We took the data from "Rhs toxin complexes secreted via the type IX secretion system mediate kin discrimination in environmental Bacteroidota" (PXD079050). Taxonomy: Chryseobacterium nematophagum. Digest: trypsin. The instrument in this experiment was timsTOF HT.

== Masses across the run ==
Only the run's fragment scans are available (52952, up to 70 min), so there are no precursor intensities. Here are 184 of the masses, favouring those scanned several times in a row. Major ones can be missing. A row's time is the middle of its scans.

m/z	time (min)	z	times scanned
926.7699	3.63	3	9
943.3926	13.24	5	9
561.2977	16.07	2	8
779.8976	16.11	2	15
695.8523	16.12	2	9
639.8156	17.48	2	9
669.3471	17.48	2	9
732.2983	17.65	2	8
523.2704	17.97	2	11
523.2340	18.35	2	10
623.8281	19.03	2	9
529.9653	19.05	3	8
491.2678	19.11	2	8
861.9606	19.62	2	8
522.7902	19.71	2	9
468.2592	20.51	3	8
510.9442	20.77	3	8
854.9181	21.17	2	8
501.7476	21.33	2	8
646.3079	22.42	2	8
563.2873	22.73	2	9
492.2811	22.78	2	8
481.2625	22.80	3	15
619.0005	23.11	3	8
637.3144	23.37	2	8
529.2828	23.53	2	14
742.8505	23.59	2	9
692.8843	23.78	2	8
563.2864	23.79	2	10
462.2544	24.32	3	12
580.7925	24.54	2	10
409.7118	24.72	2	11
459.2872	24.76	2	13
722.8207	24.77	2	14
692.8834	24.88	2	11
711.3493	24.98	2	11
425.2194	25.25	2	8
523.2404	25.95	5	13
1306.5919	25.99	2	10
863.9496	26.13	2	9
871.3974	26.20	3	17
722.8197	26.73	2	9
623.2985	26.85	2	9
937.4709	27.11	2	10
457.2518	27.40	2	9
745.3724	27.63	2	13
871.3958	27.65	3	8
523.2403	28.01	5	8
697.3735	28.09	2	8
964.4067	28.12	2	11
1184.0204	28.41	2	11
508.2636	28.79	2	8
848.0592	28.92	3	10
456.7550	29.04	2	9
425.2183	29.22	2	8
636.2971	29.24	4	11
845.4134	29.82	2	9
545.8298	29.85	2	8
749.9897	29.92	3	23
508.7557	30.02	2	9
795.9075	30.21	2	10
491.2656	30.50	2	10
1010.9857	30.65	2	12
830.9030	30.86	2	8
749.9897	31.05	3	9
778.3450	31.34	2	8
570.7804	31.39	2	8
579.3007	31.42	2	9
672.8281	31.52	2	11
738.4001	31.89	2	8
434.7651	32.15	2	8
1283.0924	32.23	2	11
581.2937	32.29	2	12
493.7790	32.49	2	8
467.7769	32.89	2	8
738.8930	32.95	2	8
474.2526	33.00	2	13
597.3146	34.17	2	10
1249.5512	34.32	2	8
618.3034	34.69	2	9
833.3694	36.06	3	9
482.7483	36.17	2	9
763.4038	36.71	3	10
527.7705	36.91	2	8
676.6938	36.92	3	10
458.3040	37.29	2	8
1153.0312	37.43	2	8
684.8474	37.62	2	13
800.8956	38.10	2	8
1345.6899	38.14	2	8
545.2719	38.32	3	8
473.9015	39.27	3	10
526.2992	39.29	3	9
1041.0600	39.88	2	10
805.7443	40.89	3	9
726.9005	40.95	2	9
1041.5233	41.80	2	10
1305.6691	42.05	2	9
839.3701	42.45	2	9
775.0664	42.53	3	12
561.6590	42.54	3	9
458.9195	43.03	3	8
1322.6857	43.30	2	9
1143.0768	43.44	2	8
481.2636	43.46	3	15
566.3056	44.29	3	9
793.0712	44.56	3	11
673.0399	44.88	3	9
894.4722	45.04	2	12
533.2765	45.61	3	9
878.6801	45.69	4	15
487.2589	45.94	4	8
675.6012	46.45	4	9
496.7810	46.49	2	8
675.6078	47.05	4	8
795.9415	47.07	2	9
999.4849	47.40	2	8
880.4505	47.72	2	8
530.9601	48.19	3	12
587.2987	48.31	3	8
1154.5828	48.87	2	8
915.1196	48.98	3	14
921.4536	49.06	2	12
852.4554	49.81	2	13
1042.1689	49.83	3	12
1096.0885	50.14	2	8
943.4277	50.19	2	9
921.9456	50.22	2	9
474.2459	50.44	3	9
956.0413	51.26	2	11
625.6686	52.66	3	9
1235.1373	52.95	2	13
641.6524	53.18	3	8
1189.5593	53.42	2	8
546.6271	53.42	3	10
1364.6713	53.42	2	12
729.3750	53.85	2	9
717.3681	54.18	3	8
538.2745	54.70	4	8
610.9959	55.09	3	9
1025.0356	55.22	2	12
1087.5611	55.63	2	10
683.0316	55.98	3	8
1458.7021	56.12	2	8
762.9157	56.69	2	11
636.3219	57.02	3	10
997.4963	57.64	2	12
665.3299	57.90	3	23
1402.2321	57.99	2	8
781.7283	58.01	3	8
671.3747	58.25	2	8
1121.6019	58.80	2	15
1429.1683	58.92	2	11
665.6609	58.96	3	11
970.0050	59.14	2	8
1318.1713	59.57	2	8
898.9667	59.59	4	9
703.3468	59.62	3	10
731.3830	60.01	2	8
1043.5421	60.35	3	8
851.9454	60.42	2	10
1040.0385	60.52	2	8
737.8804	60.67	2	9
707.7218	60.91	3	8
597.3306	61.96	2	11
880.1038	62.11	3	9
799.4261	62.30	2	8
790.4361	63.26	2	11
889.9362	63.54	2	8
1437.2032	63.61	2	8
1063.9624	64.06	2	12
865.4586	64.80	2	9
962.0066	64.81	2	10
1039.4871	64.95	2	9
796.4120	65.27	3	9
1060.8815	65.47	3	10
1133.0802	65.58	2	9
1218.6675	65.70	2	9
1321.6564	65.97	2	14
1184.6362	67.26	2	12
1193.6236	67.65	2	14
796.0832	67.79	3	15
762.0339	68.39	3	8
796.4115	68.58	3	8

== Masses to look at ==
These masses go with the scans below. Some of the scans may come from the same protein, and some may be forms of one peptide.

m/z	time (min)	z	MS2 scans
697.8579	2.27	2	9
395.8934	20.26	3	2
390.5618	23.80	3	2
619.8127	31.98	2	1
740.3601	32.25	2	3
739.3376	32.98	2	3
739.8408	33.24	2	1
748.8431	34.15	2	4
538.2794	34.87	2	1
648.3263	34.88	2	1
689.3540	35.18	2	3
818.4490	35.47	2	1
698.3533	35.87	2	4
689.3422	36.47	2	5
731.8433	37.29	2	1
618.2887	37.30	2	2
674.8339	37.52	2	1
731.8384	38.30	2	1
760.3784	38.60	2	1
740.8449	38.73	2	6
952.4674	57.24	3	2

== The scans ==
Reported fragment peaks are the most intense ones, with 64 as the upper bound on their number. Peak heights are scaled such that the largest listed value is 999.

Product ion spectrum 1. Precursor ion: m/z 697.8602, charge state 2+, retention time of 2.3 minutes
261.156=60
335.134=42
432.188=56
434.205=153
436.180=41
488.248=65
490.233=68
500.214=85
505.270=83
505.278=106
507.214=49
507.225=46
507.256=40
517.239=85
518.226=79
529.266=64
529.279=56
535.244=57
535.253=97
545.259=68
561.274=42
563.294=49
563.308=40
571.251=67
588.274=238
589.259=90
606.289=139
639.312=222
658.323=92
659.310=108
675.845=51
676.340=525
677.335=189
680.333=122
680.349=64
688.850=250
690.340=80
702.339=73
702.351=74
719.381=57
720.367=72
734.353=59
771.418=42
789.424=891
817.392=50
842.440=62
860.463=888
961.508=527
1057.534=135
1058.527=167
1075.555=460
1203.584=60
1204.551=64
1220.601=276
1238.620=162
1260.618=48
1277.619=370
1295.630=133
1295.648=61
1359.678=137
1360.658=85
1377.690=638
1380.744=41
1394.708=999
Peptide: VGYNTAINGPFNK
Posterior probability: 99%
Other possibilities: none
Peak labels: 261.156 y2, 335.134 internal GYN, 434.205 b4, 436.180 internal GYNT, 488.248 y4-NH3, 505.278 y4, 507.256 a5, 517.239 b5-H2O, 518.226 b5-NH3, 529.279 y10-H2O 2+, 535.253 b5, 588.274 b6-H2O, 589.259 b6-NH3, 606.289 b6, 639.312 y12-H2O 2+, 659.310 y6-NH3, 676.340 y6, 688.850 precursor-H2O 2+, 702.351 b7-NH3, 719.381 b7, 789.424 y7, 860.463 y8, 961.508 y9, 1057.534 y10-H2O, 1058.527 y10-NH3, 1075.555 y10, 1220.601 y11-H2O, 1238.620 y11, 1277.619 y12-H2O, 1295.630 y12, 1394.708 precursor

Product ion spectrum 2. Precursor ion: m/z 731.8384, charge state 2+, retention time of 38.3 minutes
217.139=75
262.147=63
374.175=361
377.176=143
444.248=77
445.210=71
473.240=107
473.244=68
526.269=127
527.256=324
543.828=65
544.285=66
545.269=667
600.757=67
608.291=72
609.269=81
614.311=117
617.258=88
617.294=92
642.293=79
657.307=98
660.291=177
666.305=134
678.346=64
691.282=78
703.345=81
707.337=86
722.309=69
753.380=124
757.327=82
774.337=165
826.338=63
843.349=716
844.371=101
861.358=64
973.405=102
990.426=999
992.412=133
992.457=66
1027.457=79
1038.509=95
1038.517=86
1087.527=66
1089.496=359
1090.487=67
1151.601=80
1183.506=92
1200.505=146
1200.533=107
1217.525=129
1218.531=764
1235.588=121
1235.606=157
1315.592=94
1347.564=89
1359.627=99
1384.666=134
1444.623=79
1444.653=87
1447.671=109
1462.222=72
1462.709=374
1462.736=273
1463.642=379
Peptide: MIEVFSNDPAN(-nh3)SR
Posterior probability: 50%
Other possibilities: MIEVFSN(-nh3)DPANSR (prob. 20%)
The site of the modification is ambiguous.
Peak labels (best match): 217.139 a2, 262.147 y2, 374.175 b3, 473.244 b4, 527.256 y5, 600.757 y11-H2O 2+, 642.293 y6, 657.307 y12-H2O 2+, 666.305 y12 2+, 707.337 b6, 826.338 y8-NH3, 843.349 y8, 973.405 y9-NH3, 990.426 y9, 1089.496 y10, 1183.506 b11-H2O, 1200.533 y11-H2O, 1218.531 y11

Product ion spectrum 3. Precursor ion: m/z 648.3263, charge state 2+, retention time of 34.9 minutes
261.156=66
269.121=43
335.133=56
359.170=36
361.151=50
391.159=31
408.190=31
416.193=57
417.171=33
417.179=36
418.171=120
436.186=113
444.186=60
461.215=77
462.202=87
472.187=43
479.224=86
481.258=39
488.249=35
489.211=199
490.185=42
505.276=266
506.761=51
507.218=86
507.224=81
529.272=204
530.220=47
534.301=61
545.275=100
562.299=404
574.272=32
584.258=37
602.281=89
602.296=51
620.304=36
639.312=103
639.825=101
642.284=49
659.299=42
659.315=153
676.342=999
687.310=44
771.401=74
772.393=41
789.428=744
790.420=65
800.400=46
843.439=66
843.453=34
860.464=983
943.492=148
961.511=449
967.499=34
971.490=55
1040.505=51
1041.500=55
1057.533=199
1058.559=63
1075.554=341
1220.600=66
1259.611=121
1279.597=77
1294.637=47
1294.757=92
Against scan 1, this peptide measures about 99.07 Da lighter. Shared peaks include that scan's y2, y4, y6, y7, y8, y9 and y10. Moved by the same mass: scan 1's b4 to 335.133 (b3 here), b5 to 436.186 (b4 here), b6 to 507.218 (b5 here), b7 to 620.304 (b6 here).
Peptide: GYNTAINGPFNK
Posterior probability: 99%
Other possibilities: none
Peak labels: 261.156 y2, 335.133 b3, 359.170 internal PFN, 408.190 a4, 416.193 internal NGPF, 418.171 b4-H2O, 436.186 b4, 479.224 a5, 481.258 y9 2+, 488.249 y4-NH3, 489.211 b5-H2O, 505.276 y4, 507.218 b5, 529.272 y10-H2O 2+, 545.275 y5-NH3, 562.299 y5, 602.296 b6-H2O, 620.304 b6, 639.312 precursor-H2O 2+, 659.315 y6-NH3, 676.342 y6, 772.393 y7-NH3, 789.428 y7, 843.439 y8-NH3, 860.464 y8, 943.492 y9-H2O, 961.511 y9, 1075.554 y10, 1220.600 y11-H2O

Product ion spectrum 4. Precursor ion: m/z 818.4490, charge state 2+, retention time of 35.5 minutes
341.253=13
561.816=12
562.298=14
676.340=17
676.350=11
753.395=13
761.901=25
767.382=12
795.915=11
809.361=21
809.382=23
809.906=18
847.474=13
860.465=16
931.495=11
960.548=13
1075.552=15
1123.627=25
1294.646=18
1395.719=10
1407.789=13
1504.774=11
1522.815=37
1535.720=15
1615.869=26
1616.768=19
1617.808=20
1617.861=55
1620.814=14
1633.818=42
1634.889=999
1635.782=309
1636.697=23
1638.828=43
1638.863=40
Relative to scan 1, the neutral mass is about 241.18 Da heavier. Recurring here: scan 1's y6, y8 and y10. Shifted by that mass: scan 1's b6 to 847.474 (b8 here), b7 to 960.548 (b9 here).
Peptide: IKVGYNTAINGPFNK
Posterior probability: 90%
Other possibilities: none
Peak labels: 341.253 b3, 562.298 y5, 676.340 y6, 753.395 y14-NH3 2+, 761.901 y14 2+, 847.474 b8, 860.465 y8, 960.548 b9, 1075.552 y10, 1504.774 y14-H2O, 1522.815 y14

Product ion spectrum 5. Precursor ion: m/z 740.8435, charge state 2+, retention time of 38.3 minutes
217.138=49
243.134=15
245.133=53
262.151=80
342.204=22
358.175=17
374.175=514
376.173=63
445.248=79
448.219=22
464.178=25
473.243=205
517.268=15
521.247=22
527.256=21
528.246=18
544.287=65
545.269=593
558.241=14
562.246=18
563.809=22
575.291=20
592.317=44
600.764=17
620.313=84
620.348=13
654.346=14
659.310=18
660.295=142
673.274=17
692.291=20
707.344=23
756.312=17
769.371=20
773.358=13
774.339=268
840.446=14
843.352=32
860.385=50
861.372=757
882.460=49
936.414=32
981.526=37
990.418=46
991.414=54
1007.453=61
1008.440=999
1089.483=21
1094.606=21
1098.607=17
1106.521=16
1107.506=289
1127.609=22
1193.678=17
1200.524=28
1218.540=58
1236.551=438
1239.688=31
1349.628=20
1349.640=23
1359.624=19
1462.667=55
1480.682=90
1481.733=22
Peptide: MIEVFSNDPAN(deam)SR
Posterior probability: 95%
Other possibilities: none
Peak labels: 217.138 a2, 243.134 internal IE, 245.133 b2, 262.151 y2, 342.204 internal IEV, 374.175 b3, 445.248 a4, 448.219 y4, 464.178 internal FSND, 473.243 b4, 527.256 y5-H2O, 528.246 y5-NH3, 545.269 y5, 592.317 a5, 620.313 b5, 660.295 y6, 707.344 b6, 774.339 y7, 843.352 y8-H2O, 861.372 y8, 936.414 b8, 991.414 y9-NH3, 1008.440 y9, 1107.506 y10, 1218.540 y11-H2O, 1236.551 y11, 1349.628 y12, 1480.682 precursor

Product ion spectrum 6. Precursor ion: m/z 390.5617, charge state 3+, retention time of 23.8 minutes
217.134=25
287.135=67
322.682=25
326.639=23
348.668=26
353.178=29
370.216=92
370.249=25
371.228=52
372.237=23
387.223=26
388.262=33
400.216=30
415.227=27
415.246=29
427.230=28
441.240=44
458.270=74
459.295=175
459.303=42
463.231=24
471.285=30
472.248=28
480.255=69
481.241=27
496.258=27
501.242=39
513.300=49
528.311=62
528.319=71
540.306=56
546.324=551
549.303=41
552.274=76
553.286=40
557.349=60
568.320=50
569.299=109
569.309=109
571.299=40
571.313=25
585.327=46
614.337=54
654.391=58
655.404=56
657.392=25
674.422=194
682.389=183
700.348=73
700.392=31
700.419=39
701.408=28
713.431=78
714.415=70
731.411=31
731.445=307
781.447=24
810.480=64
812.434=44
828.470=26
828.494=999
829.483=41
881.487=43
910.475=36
Peptide: PIMPGKSAQIK
Posterior probability: 99%
Other possibilities: none
Peak labels: 287.135 internal SAQ, 371.228 y3-NH3, 388.262 y3, 415.227 internal KSAQ, 459.295 y4, 496.258 b5, 528.311 y5-H2O, 546.324 y5, 569.309 internal PGKSAQ, 657.392 y6-NH3, 674.422 y6, 713.431 y7-H2O, 714.415 y7-NH3, 731.445 y7, 810.480 y8-H2O, 828.494 y8, 910.475 b9

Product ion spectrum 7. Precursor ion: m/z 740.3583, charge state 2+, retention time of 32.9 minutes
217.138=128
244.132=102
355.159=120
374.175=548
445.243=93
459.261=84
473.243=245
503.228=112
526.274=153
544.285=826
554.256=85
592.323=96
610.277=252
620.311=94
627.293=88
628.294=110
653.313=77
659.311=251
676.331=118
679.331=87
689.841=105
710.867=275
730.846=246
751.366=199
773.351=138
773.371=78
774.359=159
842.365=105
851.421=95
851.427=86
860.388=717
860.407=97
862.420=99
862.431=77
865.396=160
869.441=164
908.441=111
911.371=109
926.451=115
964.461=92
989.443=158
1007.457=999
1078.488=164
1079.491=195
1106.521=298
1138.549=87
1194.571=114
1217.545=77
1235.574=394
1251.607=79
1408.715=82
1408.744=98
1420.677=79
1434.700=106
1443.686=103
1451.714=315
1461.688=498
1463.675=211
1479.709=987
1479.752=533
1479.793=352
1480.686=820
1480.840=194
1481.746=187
Compared with scan 5, the neutral mass is about 0.97 Da lighter. Recurring here: that scan's b3, b4 and b5. Shifted by that mass: that scan's y6 to 659.311, y7 to 773.351, y8 to 860.388, y9 to 1007.457, y10 to 1106.521.
Peptide: MIEVFSNDPANSR
Posterior probability: 90%
Other possibilities: none
Peak labels: 217.138 a2, 374.175 b3, 473.243 b4, 526.274 y5-H2O, 544.285 y5, 620.311 b5, 659.311 y6, 773.351 y7, 860.388 y8, 989.443 y9-H2O, 1007.457 y9, 1106.521 y10, 1217.545 y11-H2O, 1235.574 y11

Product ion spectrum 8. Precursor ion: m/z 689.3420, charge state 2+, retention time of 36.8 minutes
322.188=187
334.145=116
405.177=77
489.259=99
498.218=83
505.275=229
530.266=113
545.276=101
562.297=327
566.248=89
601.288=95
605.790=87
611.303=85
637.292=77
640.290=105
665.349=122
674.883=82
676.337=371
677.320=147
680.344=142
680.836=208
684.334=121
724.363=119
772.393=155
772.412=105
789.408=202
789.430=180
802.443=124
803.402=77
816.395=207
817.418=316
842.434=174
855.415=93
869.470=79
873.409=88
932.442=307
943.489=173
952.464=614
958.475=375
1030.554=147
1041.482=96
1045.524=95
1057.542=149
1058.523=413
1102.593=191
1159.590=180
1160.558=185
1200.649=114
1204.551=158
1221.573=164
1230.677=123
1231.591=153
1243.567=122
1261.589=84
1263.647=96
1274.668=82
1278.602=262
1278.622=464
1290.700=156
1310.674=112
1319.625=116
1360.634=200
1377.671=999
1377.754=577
Against scan 1, this peptide measures about 17.04 Da lighter. Recurring here: scan 1's y4, y6 and y7. Shifted by that mass: scan 1's y10 to 1058.523, y11 to 1221.573, y12 to 1278.602.
Peptide: VGYN(-nh3)TAINGPFNK
Posterior probability: 70%
Other possibilities: none
Peak labels: 505.275 y4, 545.276 y5-NH3, 562.297 y5, 611.303 y11 2+, 676.337 y6, 680.344 precursor-H2O 2+, 680.836 precursor-NH3 2+, 684.334 b7-H2O, 772.393 y7-NH3, 789.430 y7, 816.395 b8, 855.415 b9-H2O, 873.409 b9, 943.489 y9-H2O, 952.464 b10-H2O, 1041.482 y10-NH3, 1058.523 y10, 1204.551 y11-NH3, 1221.573 y11, 1231.591 b12, 1261.589 y12-NH3, 1278.602 y12, 1377.671 precursor

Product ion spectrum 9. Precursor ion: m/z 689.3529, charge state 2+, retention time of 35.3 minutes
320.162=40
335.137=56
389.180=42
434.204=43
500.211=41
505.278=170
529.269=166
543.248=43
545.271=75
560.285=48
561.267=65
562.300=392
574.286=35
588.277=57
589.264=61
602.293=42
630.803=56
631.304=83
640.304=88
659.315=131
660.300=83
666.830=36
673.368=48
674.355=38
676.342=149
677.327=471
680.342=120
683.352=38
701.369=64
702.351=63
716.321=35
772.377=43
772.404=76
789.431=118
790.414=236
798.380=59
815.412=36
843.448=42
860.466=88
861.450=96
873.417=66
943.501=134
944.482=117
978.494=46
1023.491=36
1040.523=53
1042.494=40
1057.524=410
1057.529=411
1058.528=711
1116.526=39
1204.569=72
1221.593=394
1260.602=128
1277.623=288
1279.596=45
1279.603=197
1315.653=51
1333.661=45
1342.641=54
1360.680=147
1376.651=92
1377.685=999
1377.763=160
Peptide: no peptide assigned

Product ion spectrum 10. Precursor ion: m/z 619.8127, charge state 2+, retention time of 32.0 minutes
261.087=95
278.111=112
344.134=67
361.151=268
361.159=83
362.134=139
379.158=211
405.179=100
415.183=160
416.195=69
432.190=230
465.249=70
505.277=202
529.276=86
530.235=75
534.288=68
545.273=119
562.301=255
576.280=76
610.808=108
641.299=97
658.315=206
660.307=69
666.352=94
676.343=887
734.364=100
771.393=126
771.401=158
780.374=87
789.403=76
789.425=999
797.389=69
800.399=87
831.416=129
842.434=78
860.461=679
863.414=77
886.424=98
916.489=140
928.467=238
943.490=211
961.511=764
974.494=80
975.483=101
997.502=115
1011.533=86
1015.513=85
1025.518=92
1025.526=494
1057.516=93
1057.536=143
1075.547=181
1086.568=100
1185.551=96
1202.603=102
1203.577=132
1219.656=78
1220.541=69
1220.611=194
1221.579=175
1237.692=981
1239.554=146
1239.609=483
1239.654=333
Compared with scan 3, the neutral mass is about 57.03 Da lighter. The peaks in common include scan 3's y4, y5, y6, y7, y8, y9 and y10. Shifted by that mass: scan 3's b3 to 278.111 (b2 here), b4 to 379.158 (b3 here).
Peptide: YNTAINGPFNK
Posterior probability: 99%
Other possibilities: none
Peak labels: 261.087 b2-NH3, 278.111 b2, 361.151 b3-H2O, 362.134 b3-NH3, 379.158 b3, 416.195 internal NGPF, 432.190 b4-H2O, 505.277 y4, 529.276 y10-H2O 2+, 545.273 b5-H2O, 562.301 y5, 610.808 precursor-H2O 2+, 660.307 b6-NH3, 676.343 y6, 789.425 y7, 831.416 b8, 860.461 y8, 943.490 y9-H2O, 961.511 y9, 1057.536 y10-H2O, 1075.547 y10

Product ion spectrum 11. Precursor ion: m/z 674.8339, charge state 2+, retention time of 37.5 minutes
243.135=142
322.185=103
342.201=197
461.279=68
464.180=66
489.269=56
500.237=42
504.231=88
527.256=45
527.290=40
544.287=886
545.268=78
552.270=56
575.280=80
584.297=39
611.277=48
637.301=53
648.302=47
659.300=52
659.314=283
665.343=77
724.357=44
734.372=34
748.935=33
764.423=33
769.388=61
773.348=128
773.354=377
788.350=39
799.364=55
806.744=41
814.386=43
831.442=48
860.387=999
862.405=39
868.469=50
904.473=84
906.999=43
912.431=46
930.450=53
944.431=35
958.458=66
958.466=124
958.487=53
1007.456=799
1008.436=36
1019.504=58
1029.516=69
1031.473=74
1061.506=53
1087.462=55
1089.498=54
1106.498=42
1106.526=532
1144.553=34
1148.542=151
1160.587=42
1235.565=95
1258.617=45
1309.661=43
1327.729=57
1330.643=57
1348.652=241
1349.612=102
Relative to scan 7, the neutral mass is about 131.05 Da lighter. Shared peaks include scan 7's y5, y6, y7, y8, y9, y10 and y11. Shifted by that mass: scan 7's b4 to 342.201 (b3 here), b5 to 489.269 (b4 here).
Peptide: IEVFSNDPANSR
Posterior probability: 99%
Other possibilities: none
Peak labels: 243.135 b2, 342.201 b3, 461.279 a4, 464.180 internal FSND, 489.269 b4, 504.231 y9 2+, 527.256 y5-NH3, 544.287 y5, 659.314 y6, 773.354 y7, 788.350 b7-NH3, 860.387 y8, 1007.456 y9, 1089.498 y10-NH3, 1106.526 y10, 1235.565 y11, 1348.652 precursor

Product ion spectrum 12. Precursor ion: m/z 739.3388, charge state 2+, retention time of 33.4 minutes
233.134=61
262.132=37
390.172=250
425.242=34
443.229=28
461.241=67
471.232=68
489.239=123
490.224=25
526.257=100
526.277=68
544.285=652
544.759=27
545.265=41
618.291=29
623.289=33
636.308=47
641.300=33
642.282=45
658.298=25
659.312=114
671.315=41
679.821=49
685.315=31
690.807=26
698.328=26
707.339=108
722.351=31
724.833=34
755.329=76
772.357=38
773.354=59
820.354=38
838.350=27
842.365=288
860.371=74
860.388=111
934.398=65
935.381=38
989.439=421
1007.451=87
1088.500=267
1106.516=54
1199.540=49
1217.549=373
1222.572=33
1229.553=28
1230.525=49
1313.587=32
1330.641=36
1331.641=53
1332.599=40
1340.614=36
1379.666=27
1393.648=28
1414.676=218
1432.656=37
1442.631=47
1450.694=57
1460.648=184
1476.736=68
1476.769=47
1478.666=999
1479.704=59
Relative to scan 7, the neutral mass is about 2.04 Da lighter. Recurring here: that scan's y5, y6 and y7.
Peptide: M(ox)IEVFS(-h2o)NDPANSR
Posterior probability: 90%
Other possibilities: none
Peak labels: 233.134 a2, 390.172 b3, 425.242 b4-CH4SO, 461.241 a4, 471.232 b4-H2O, 489.239 b4, 526.277 y5-H2O, 544.285 y5, 544.759 y10 2+, 618.291 b5-H2O, 636.308 b5, 641.300 y6-H2O, 642.282 y6-NH3, 659.312 y6, 707.339 precursor-CH4SO 2+, 773.354 y7, 842.365 y8, 934.398 b8, 989.439 y9, 1088.500 y10, 1199.540 y11-H2O, 1217.549 y11, 1330.641 y12, 1331.641 y12 isotope

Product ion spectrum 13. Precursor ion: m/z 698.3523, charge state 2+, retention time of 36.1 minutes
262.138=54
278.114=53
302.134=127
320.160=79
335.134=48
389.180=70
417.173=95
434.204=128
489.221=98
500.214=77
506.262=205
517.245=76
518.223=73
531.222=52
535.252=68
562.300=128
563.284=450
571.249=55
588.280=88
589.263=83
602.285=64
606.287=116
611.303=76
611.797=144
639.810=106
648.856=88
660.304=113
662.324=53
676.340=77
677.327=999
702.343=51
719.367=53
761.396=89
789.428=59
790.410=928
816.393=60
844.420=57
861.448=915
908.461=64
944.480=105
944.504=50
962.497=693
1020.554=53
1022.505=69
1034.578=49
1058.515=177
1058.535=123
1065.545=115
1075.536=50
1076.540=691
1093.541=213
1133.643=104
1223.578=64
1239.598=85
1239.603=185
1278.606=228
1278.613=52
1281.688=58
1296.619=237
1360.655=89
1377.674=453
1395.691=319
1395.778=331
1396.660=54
Compared with scan 1, the neutral mass is about 0.98 Da heavier. The peaks in common include scan 1's b4, b5, b6 and b7. Moved by the same mass: that scan's y2 to 262.138, y4 to 506.262, y6 to 677.327, y7 to 790.410, y8 to 861.448.
Peptide: VGYNTAINGPFN(deam)K
Posterior probability: 98%
Other possibilities: none
Peak labels: 262.138 y2, 278.114 internal YN, 320.160 b3, 335.134 internal GYN, 417.173 b4-NH3, 434.204 b4, 506.262 y4, 517.245 b5-H2O, 518.223 b5-NH3, 535.252 b5, 563.284 y5, 588.280 b6-H2O, 589.263 b6-NH3, 606.287 b6, 611.303 y11-H2O 2+, 611.797 y11-NH3 2+, 639.810 y12-H2O 2+, 660.304 y6-NH3, 677.327 y6, 702.343 b7-NH3, 719.367 b7, 790.410 y7, 816.393 b8-NH3, 844.420 y8-NH3, 861.448 y8, 944.480 y9-H2O, 962.497 y9, 1058.535 y10-H2O, 1076.540 y10, 1239.598 y11, 1278.613 y12-H2O, 1296.619 y12, 1395.691 precursor

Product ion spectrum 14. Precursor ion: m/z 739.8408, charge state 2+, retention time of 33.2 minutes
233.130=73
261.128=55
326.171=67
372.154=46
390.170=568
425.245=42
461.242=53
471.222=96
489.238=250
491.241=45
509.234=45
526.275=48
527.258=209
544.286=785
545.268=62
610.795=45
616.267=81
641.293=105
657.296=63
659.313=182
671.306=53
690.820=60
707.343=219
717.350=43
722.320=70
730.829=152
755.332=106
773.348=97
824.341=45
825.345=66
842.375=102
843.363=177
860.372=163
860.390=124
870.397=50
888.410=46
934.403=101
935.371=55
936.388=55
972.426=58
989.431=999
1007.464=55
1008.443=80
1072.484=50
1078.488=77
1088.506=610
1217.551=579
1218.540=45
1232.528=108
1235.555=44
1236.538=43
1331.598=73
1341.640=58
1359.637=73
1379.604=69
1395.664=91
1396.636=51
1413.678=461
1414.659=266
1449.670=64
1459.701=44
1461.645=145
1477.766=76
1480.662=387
Peptide: none found

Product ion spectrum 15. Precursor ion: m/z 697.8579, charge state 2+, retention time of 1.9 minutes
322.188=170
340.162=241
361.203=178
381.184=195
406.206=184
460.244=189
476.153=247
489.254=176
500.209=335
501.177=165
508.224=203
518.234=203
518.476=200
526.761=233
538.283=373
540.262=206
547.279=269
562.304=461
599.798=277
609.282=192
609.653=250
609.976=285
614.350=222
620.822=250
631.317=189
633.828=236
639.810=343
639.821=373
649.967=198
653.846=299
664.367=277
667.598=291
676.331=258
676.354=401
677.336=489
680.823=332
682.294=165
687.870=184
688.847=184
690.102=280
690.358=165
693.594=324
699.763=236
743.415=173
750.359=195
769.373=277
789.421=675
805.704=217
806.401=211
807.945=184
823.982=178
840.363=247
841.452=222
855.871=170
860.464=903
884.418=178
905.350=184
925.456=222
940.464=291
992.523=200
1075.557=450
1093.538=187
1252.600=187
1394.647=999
Same precursor as scan 1 and at about the same time. The peaks in common include that scan's y6, y7, y8 and y10.
Peptide: VGYNTAINGPFNK
Posterior probability: 90%
Other possibilities: none
Peak labels: 518.234 b5-NH3, 538.283 y10 2+, 562.304 y5, 639.810 y12-NH3 2+, 676.331 y6, 688.847 precursor-H2O 2+, 789.421 y7, 860.464 y8, 1075.557 y10

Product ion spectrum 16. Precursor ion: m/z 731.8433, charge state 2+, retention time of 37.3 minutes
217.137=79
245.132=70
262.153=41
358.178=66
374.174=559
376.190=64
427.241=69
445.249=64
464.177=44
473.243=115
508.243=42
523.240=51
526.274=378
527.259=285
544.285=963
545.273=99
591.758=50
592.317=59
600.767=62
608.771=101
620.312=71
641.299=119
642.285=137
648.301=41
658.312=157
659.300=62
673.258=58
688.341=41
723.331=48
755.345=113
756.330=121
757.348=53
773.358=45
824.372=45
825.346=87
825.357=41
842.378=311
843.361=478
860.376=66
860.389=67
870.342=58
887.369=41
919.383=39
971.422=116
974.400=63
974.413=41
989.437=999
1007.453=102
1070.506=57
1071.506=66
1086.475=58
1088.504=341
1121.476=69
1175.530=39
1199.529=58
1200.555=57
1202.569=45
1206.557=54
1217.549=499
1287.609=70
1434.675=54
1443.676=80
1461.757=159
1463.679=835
Against scan 7, the neutral mass is about 17.03 Da lighter. Shared peaks include scan 7's b3, b4, b5 and y5. Shifted by that mass: scan 7's y7 to 756.330, y8 to 843.361.
Peptide: MIEVFSN(-nh3)DPANSR
Posterior probability: 65%
Other possibilities: none
Peak labels: 217.137 a2, 245.132 b2, 262.153 y2, 358.178 y3-H2O, 374.174 b3, 376.190 y3, 445.249 a4, 473.243 b4, 526.274 y5-H2O, 527.259 y5-NH3, 544.285 y5, 592.317 a5, 600.767 y11-H2O 2+, 620.312 b5, 641.299 y6-H2O, 642.285 y6-NH3, 723.331 precursor-NH3 2+, 756.330 y7, 825.346 y8-H2O, 843.361 y8, 919.383 b8

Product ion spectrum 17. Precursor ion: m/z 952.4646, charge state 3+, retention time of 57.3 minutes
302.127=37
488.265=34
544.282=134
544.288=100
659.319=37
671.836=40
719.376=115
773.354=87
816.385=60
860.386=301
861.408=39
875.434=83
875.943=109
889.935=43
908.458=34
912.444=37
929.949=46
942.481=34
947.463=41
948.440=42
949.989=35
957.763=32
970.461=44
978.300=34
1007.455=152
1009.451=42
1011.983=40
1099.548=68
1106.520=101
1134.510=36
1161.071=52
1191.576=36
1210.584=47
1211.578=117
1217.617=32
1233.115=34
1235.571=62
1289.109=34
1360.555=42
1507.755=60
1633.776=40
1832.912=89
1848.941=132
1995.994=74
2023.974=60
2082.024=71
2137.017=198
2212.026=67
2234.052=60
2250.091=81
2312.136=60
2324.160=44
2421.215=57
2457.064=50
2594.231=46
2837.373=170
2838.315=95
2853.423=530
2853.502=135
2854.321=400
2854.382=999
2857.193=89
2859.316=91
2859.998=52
Against scan 7, this peptide measures about 1375.67 Da heavier. The peaks in common include scan 7's y5, y6, y7, y8, y9, y10 and y11. Shifted by that mass: that scan's b4 to 1848.941 (b17 here), b5 to 1995.994 (b18 here).
Peptide: VGYNTAINGPFNKMIEVFSNDPANSR
Posterior probability: 99%
Other possibilities: none
Peak labels: 544.282 y5, 659.319 y6, 719.376 b7, 773.354 y7, 816.385 b8-NH3, 860.386 y8, 861.408 y15 2+, 875.434 b16 2+, 875.943 b16 2+ isotope, 970.461 b10-NH3, 1007.455 y9, 1011.983 y18 2+, 1106.520 y10, 1161.071 y21 2+, 1211.578 y22 2+, 1235.571 y11, 1289.109 b24-NH3 2+, 1507.755 b14, 1848.941 b17, 1995.994 b18, 2137.017 y19, 2250.091 y20, 2312.136 b21, 2594.231 b24

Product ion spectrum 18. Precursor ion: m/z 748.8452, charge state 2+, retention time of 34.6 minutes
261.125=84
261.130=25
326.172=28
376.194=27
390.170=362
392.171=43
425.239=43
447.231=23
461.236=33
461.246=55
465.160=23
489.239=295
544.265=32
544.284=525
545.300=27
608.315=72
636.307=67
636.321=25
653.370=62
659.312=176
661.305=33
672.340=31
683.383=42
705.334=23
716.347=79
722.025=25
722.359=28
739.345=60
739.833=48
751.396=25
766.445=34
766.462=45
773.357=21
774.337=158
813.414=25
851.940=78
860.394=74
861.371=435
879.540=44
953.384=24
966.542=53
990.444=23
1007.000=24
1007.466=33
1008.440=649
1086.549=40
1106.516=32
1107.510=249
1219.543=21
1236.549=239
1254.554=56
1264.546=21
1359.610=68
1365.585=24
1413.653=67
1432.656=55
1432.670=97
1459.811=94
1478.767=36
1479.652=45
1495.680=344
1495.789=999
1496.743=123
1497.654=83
Relative to scan 5, this peptide measures about 16.00 Da heavier. Shared peaks include that scan's y7, y8, y9, y10 and y11. Moved by the same mass: that scan's b3 to 390.170, b4 to 489.239, b5 to 636.307.
Peptide: M(ox)IEVFSN(deam)DPANSR
Posterior probability: 99%
Other possibilities: none
Peak labels: 261.125 b2, 326.172 b3-CH4SO, 376.194 y3, 390.170 b3, 425.239 b4-CH4SO, 447.231 y4, 461.246 a4, 465.160 internal FSN(deam)D, 489.239 b4, 544.284 y5, 608.315 a5, 636.307 b5, 659.312 y6, 705.334 b6-H2O, 739.833 precursor-H2O 2+, 774.337 y7, 861.371 y8, 953.384 b8, 1008.440 y9, 1107.510 y10, 1236.549 y11

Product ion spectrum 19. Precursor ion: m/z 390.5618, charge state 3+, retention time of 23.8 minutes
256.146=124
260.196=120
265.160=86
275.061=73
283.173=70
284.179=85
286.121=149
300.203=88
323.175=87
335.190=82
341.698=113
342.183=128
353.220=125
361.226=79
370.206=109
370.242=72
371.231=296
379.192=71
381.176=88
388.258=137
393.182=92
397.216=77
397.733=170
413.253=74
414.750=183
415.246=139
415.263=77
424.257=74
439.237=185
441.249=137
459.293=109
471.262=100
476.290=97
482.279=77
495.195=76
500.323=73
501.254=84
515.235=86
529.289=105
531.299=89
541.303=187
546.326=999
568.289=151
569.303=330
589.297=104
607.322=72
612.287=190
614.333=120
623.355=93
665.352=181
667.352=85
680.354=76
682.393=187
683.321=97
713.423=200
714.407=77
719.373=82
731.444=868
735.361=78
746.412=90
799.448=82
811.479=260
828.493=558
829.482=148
Same precursor as scan 6 and at about the same time. Recurring here: scan 6's y3, y4, y5, y7 and y8.
Peptide: PIMPGKSAQIK
Posterior probability: 99%
Other possibilities: none
Peak labels: 260.196 y2, 286.121 internal MPG, 342.183 b3, 370.206 internal PGKS, 370.242 y3-H2O, 371.231 y3-NH3, 388.258 y3, 414.750 y8 2+, 439.237 b4, 441.249 internal PGKSA, 459.293 y4, 471.262 y9-H2O 2+, 529.289 y5-NH3, 546.326 y5, 569.303 internal PGKSAQ, 607.322 b6-NH3, 713.423 y7-H2O, 714.407 y7-NH3, 731.444 y7, 811.479 y8-NH3, 828.493 y8

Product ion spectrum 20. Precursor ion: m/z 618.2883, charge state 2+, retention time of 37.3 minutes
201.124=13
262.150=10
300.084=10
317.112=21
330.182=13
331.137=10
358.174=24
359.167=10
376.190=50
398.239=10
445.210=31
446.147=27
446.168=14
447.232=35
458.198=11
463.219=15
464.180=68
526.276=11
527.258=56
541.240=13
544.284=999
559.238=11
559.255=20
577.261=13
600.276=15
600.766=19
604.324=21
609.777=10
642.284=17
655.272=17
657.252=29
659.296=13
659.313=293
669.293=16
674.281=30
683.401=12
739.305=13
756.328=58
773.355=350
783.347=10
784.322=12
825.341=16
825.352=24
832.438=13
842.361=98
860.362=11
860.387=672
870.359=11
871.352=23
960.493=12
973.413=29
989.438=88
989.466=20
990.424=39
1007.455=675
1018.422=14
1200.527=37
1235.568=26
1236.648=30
Compared with scan 11, the neutral mass is about 113.09 Da lighter. The peaks in common include that scan's y5, y6, y7 and y9.
Peptide: EVFSNDPANSR
Posterior probability: 99%
Other possibilities: none
Peak labels: 201.124 a2, 262.150 y2, 317.112 internal SND, 358.174 b3-H2O, 359.167 y3-NH3, 376.190 b3, 445.210 b4-H2O, 447.232 y4, 463.219 b4, 464.180 internal FSND, 526.276 y5-H2O, 527.258 y5-NH3, 544.284 y5, 559.255 b5-H2O, 577.261 b5, 609.777 precursor-NH3 2+, 642.284 y6-NH3, 659.313 y6, 674.281 b6-H2O, 756.328 y7-NH3, 773.355 y7, 842.361 b8-H2O, 860.387 b8, 989.438 y9-H2O, 990.424 y9-NH3, 1007.455 y9, 1235.568 precursor

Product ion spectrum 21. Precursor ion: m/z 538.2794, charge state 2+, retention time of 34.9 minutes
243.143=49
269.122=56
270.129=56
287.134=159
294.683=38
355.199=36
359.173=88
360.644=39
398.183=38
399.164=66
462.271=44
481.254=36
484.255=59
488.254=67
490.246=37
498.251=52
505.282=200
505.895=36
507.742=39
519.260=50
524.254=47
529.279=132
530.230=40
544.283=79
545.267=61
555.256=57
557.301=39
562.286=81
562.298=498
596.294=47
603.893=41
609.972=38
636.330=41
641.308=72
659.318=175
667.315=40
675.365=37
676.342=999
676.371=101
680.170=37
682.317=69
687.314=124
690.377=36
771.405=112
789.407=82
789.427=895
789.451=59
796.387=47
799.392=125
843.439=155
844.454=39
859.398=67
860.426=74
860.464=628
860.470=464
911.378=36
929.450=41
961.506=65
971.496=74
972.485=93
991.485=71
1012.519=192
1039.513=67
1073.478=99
Compared with scan 10, the neutral mass is about 163.07 Da lighter. Recurring here: scan 10's y4, y5, y6, y7, y8 and y9.
Peptide: NTAINGPFNK
Posterior probability: 99%
Other possibilities: none
Peak labels: 243.143 y2-H2O, 269.122 b3-H2O, 287.134 b3, 359.173 internal PFN, 481.254 y9 2+, 488.254 y4-NH3, 505.282 y4, 529.279 precursor-H2O 2+, 545.267 y5-NH3, 562.298 y5, 659.318 y6-NH3, 676.342 y6, 789.427 y7, 843.439 y8-NH3, 860.464 y8, 929.450 b9, 961.506 y9

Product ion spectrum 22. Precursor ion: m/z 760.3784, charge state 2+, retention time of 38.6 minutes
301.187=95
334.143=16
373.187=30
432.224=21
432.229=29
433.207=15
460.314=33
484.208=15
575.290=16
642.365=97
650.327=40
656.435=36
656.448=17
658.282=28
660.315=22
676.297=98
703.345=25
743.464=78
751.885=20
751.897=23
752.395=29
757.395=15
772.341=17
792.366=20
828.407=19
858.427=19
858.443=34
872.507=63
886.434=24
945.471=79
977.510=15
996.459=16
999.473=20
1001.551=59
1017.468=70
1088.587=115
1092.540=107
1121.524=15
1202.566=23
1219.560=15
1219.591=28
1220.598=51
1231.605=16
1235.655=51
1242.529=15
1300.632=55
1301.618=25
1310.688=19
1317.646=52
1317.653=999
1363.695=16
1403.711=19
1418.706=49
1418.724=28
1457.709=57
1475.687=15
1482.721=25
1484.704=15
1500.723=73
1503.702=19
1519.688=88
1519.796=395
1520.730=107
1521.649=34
Peptide: TTPQFSTDPIMPGK
Posterior probability: 99%
Other possibilities: none
Peak labels: 301.187 y3, 373.187 internal PQF, 432.229 y4, 575.290 b5, 642.365 y6, 650.327 y12-H2O 2+, 676.297 internal PQFSTD, 757.395 y7, 858.443 y8, 945.471 y9, 1092.540 y10, 1219.560 b11, 1220.598 y11, 1300.632 y12-NH3, 1317.653 y12, 1418.706 y13

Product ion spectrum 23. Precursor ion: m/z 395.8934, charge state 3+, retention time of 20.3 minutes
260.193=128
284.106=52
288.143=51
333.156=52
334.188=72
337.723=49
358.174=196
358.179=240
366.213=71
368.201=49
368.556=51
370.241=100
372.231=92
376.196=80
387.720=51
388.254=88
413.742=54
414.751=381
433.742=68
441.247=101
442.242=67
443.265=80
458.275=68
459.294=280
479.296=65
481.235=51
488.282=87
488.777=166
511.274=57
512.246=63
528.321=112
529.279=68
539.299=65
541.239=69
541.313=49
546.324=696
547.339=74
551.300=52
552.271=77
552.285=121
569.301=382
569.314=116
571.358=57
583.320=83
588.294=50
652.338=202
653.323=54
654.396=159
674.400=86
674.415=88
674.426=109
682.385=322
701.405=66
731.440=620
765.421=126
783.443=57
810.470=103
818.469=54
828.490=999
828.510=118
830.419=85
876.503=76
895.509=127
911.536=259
Compared with scan 19, this peptide measures about 15.99 Da heavier. Shared peaks include that scan's y2, y3, y4, y5, y7, y8 and y8 2+. Shifted by that mass: scan 19's b3 to 358.179.
Peptide: PIM(ox)PGKSAQIK
Posterior probability: 99%
Other possibilities: none
Peak labels: 260.193 y2, 358.179 b3, 388.254 y3, 414.751 y8 2+, 441.247 internal PGKSA, 459.294 y4, 511.274 b10-H2O 2+, 512.246 b5, 528.321 y5-H2O, 546.324 y5, 569.301 internal PGKSAQ, 674.415 y6, 731.440 y7, 810.470 y8-H2O, 828.490 y8

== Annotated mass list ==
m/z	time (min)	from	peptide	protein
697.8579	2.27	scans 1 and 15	VGYNTAINGPFNK	DUF1573 domain-containing protein (A0A3M7LBB2)
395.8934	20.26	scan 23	PIM(ox)PGKSAQIK	DUF1573 domain-containing protein (A0A3M7LBB2)
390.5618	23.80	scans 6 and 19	PIMPGKSAQIK	DUF1573 domain-containing protein (A0A3M7LBB2)
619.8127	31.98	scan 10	YNTAINGPFNK	DUF1573 domain-containing protein (A0A3M7LBB2)
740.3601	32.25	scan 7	MIEVFSNDPANSR	DUF1573 domain-containing protein (A0A3M7LBB2)
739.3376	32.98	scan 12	M(ox)IEVFS(-h2o)NDPANSR	DUF1573 domain-containing protein (A0A3M7LBB2)
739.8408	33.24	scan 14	unknown	-
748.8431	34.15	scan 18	M(ox)IEVFSN(deam)DPANSR	DUF1573 domain-containing protein (A0A3M7LBB2)
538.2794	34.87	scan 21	NTAINGPFNK	DUF1573 domain-containing protein (A0A3M7LBB2)
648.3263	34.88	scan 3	GYNTAINGPFNK	DUF1573 domain-containing protein (A0A3M7LBB2)
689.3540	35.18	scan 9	unknown	-
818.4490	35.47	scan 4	IKVGYNTAINGPFNK	DUF1573 domain-containing protein (A0A3M7LBB2)
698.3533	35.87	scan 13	VGYNTAINGPFN(deam)K	DUF1573 domain-containing protein (A0A3M7LBB2)
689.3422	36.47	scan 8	VGYN(-nh3)TAINGPFNK (uncertain)	DUF1573 domain-containing protein (A0A3M7LBB2), if the peptide is right
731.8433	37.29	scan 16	MIEVFSN(-nh3)DPANSR (uncertain)	DUF1573 domain-containing protein (A0A3M7LBB2), if the peptide is right
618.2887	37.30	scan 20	EVFSNDPANSR	DUF1573 domain-containing protein (A0A3M7LBB2)
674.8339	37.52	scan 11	IEVFSNDPANSR	DUF1573 domain-containing protein (A0A3M7LBB2)
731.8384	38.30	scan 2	MIEVFSNDPAN(-nh3)SR (only a guess)	DUF1573 domain-containing protein (A0A3M7LBB2), if the peptide is right
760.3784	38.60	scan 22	TTPQFSTDPIMPGK	DUF1573 domain-containing protein (A0A3M7LBB2)
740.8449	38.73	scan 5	MIEVFSNDPAN(deam)SR	DUF1573 domain-containing protein (A0A3M7LBB2)
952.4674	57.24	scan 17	VGYNTAINGPFNKMIEVFSNDPANSR	DUF1573 domain-containing protein (A0A3M7LBB2)

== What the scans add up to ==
- Scans 1, 3, 4, 5, 6, 7, 10, 11, 12, 13, 15, 17, 18, 19, 20, 21, 22 and 23: 11 peptides of DUF1573 domain-containing protein (D1632_06425, A0A3M7LBB2). These scans cover residues 66-110 of its 149 residues. Scans 2, 8 and 16 may belong here too.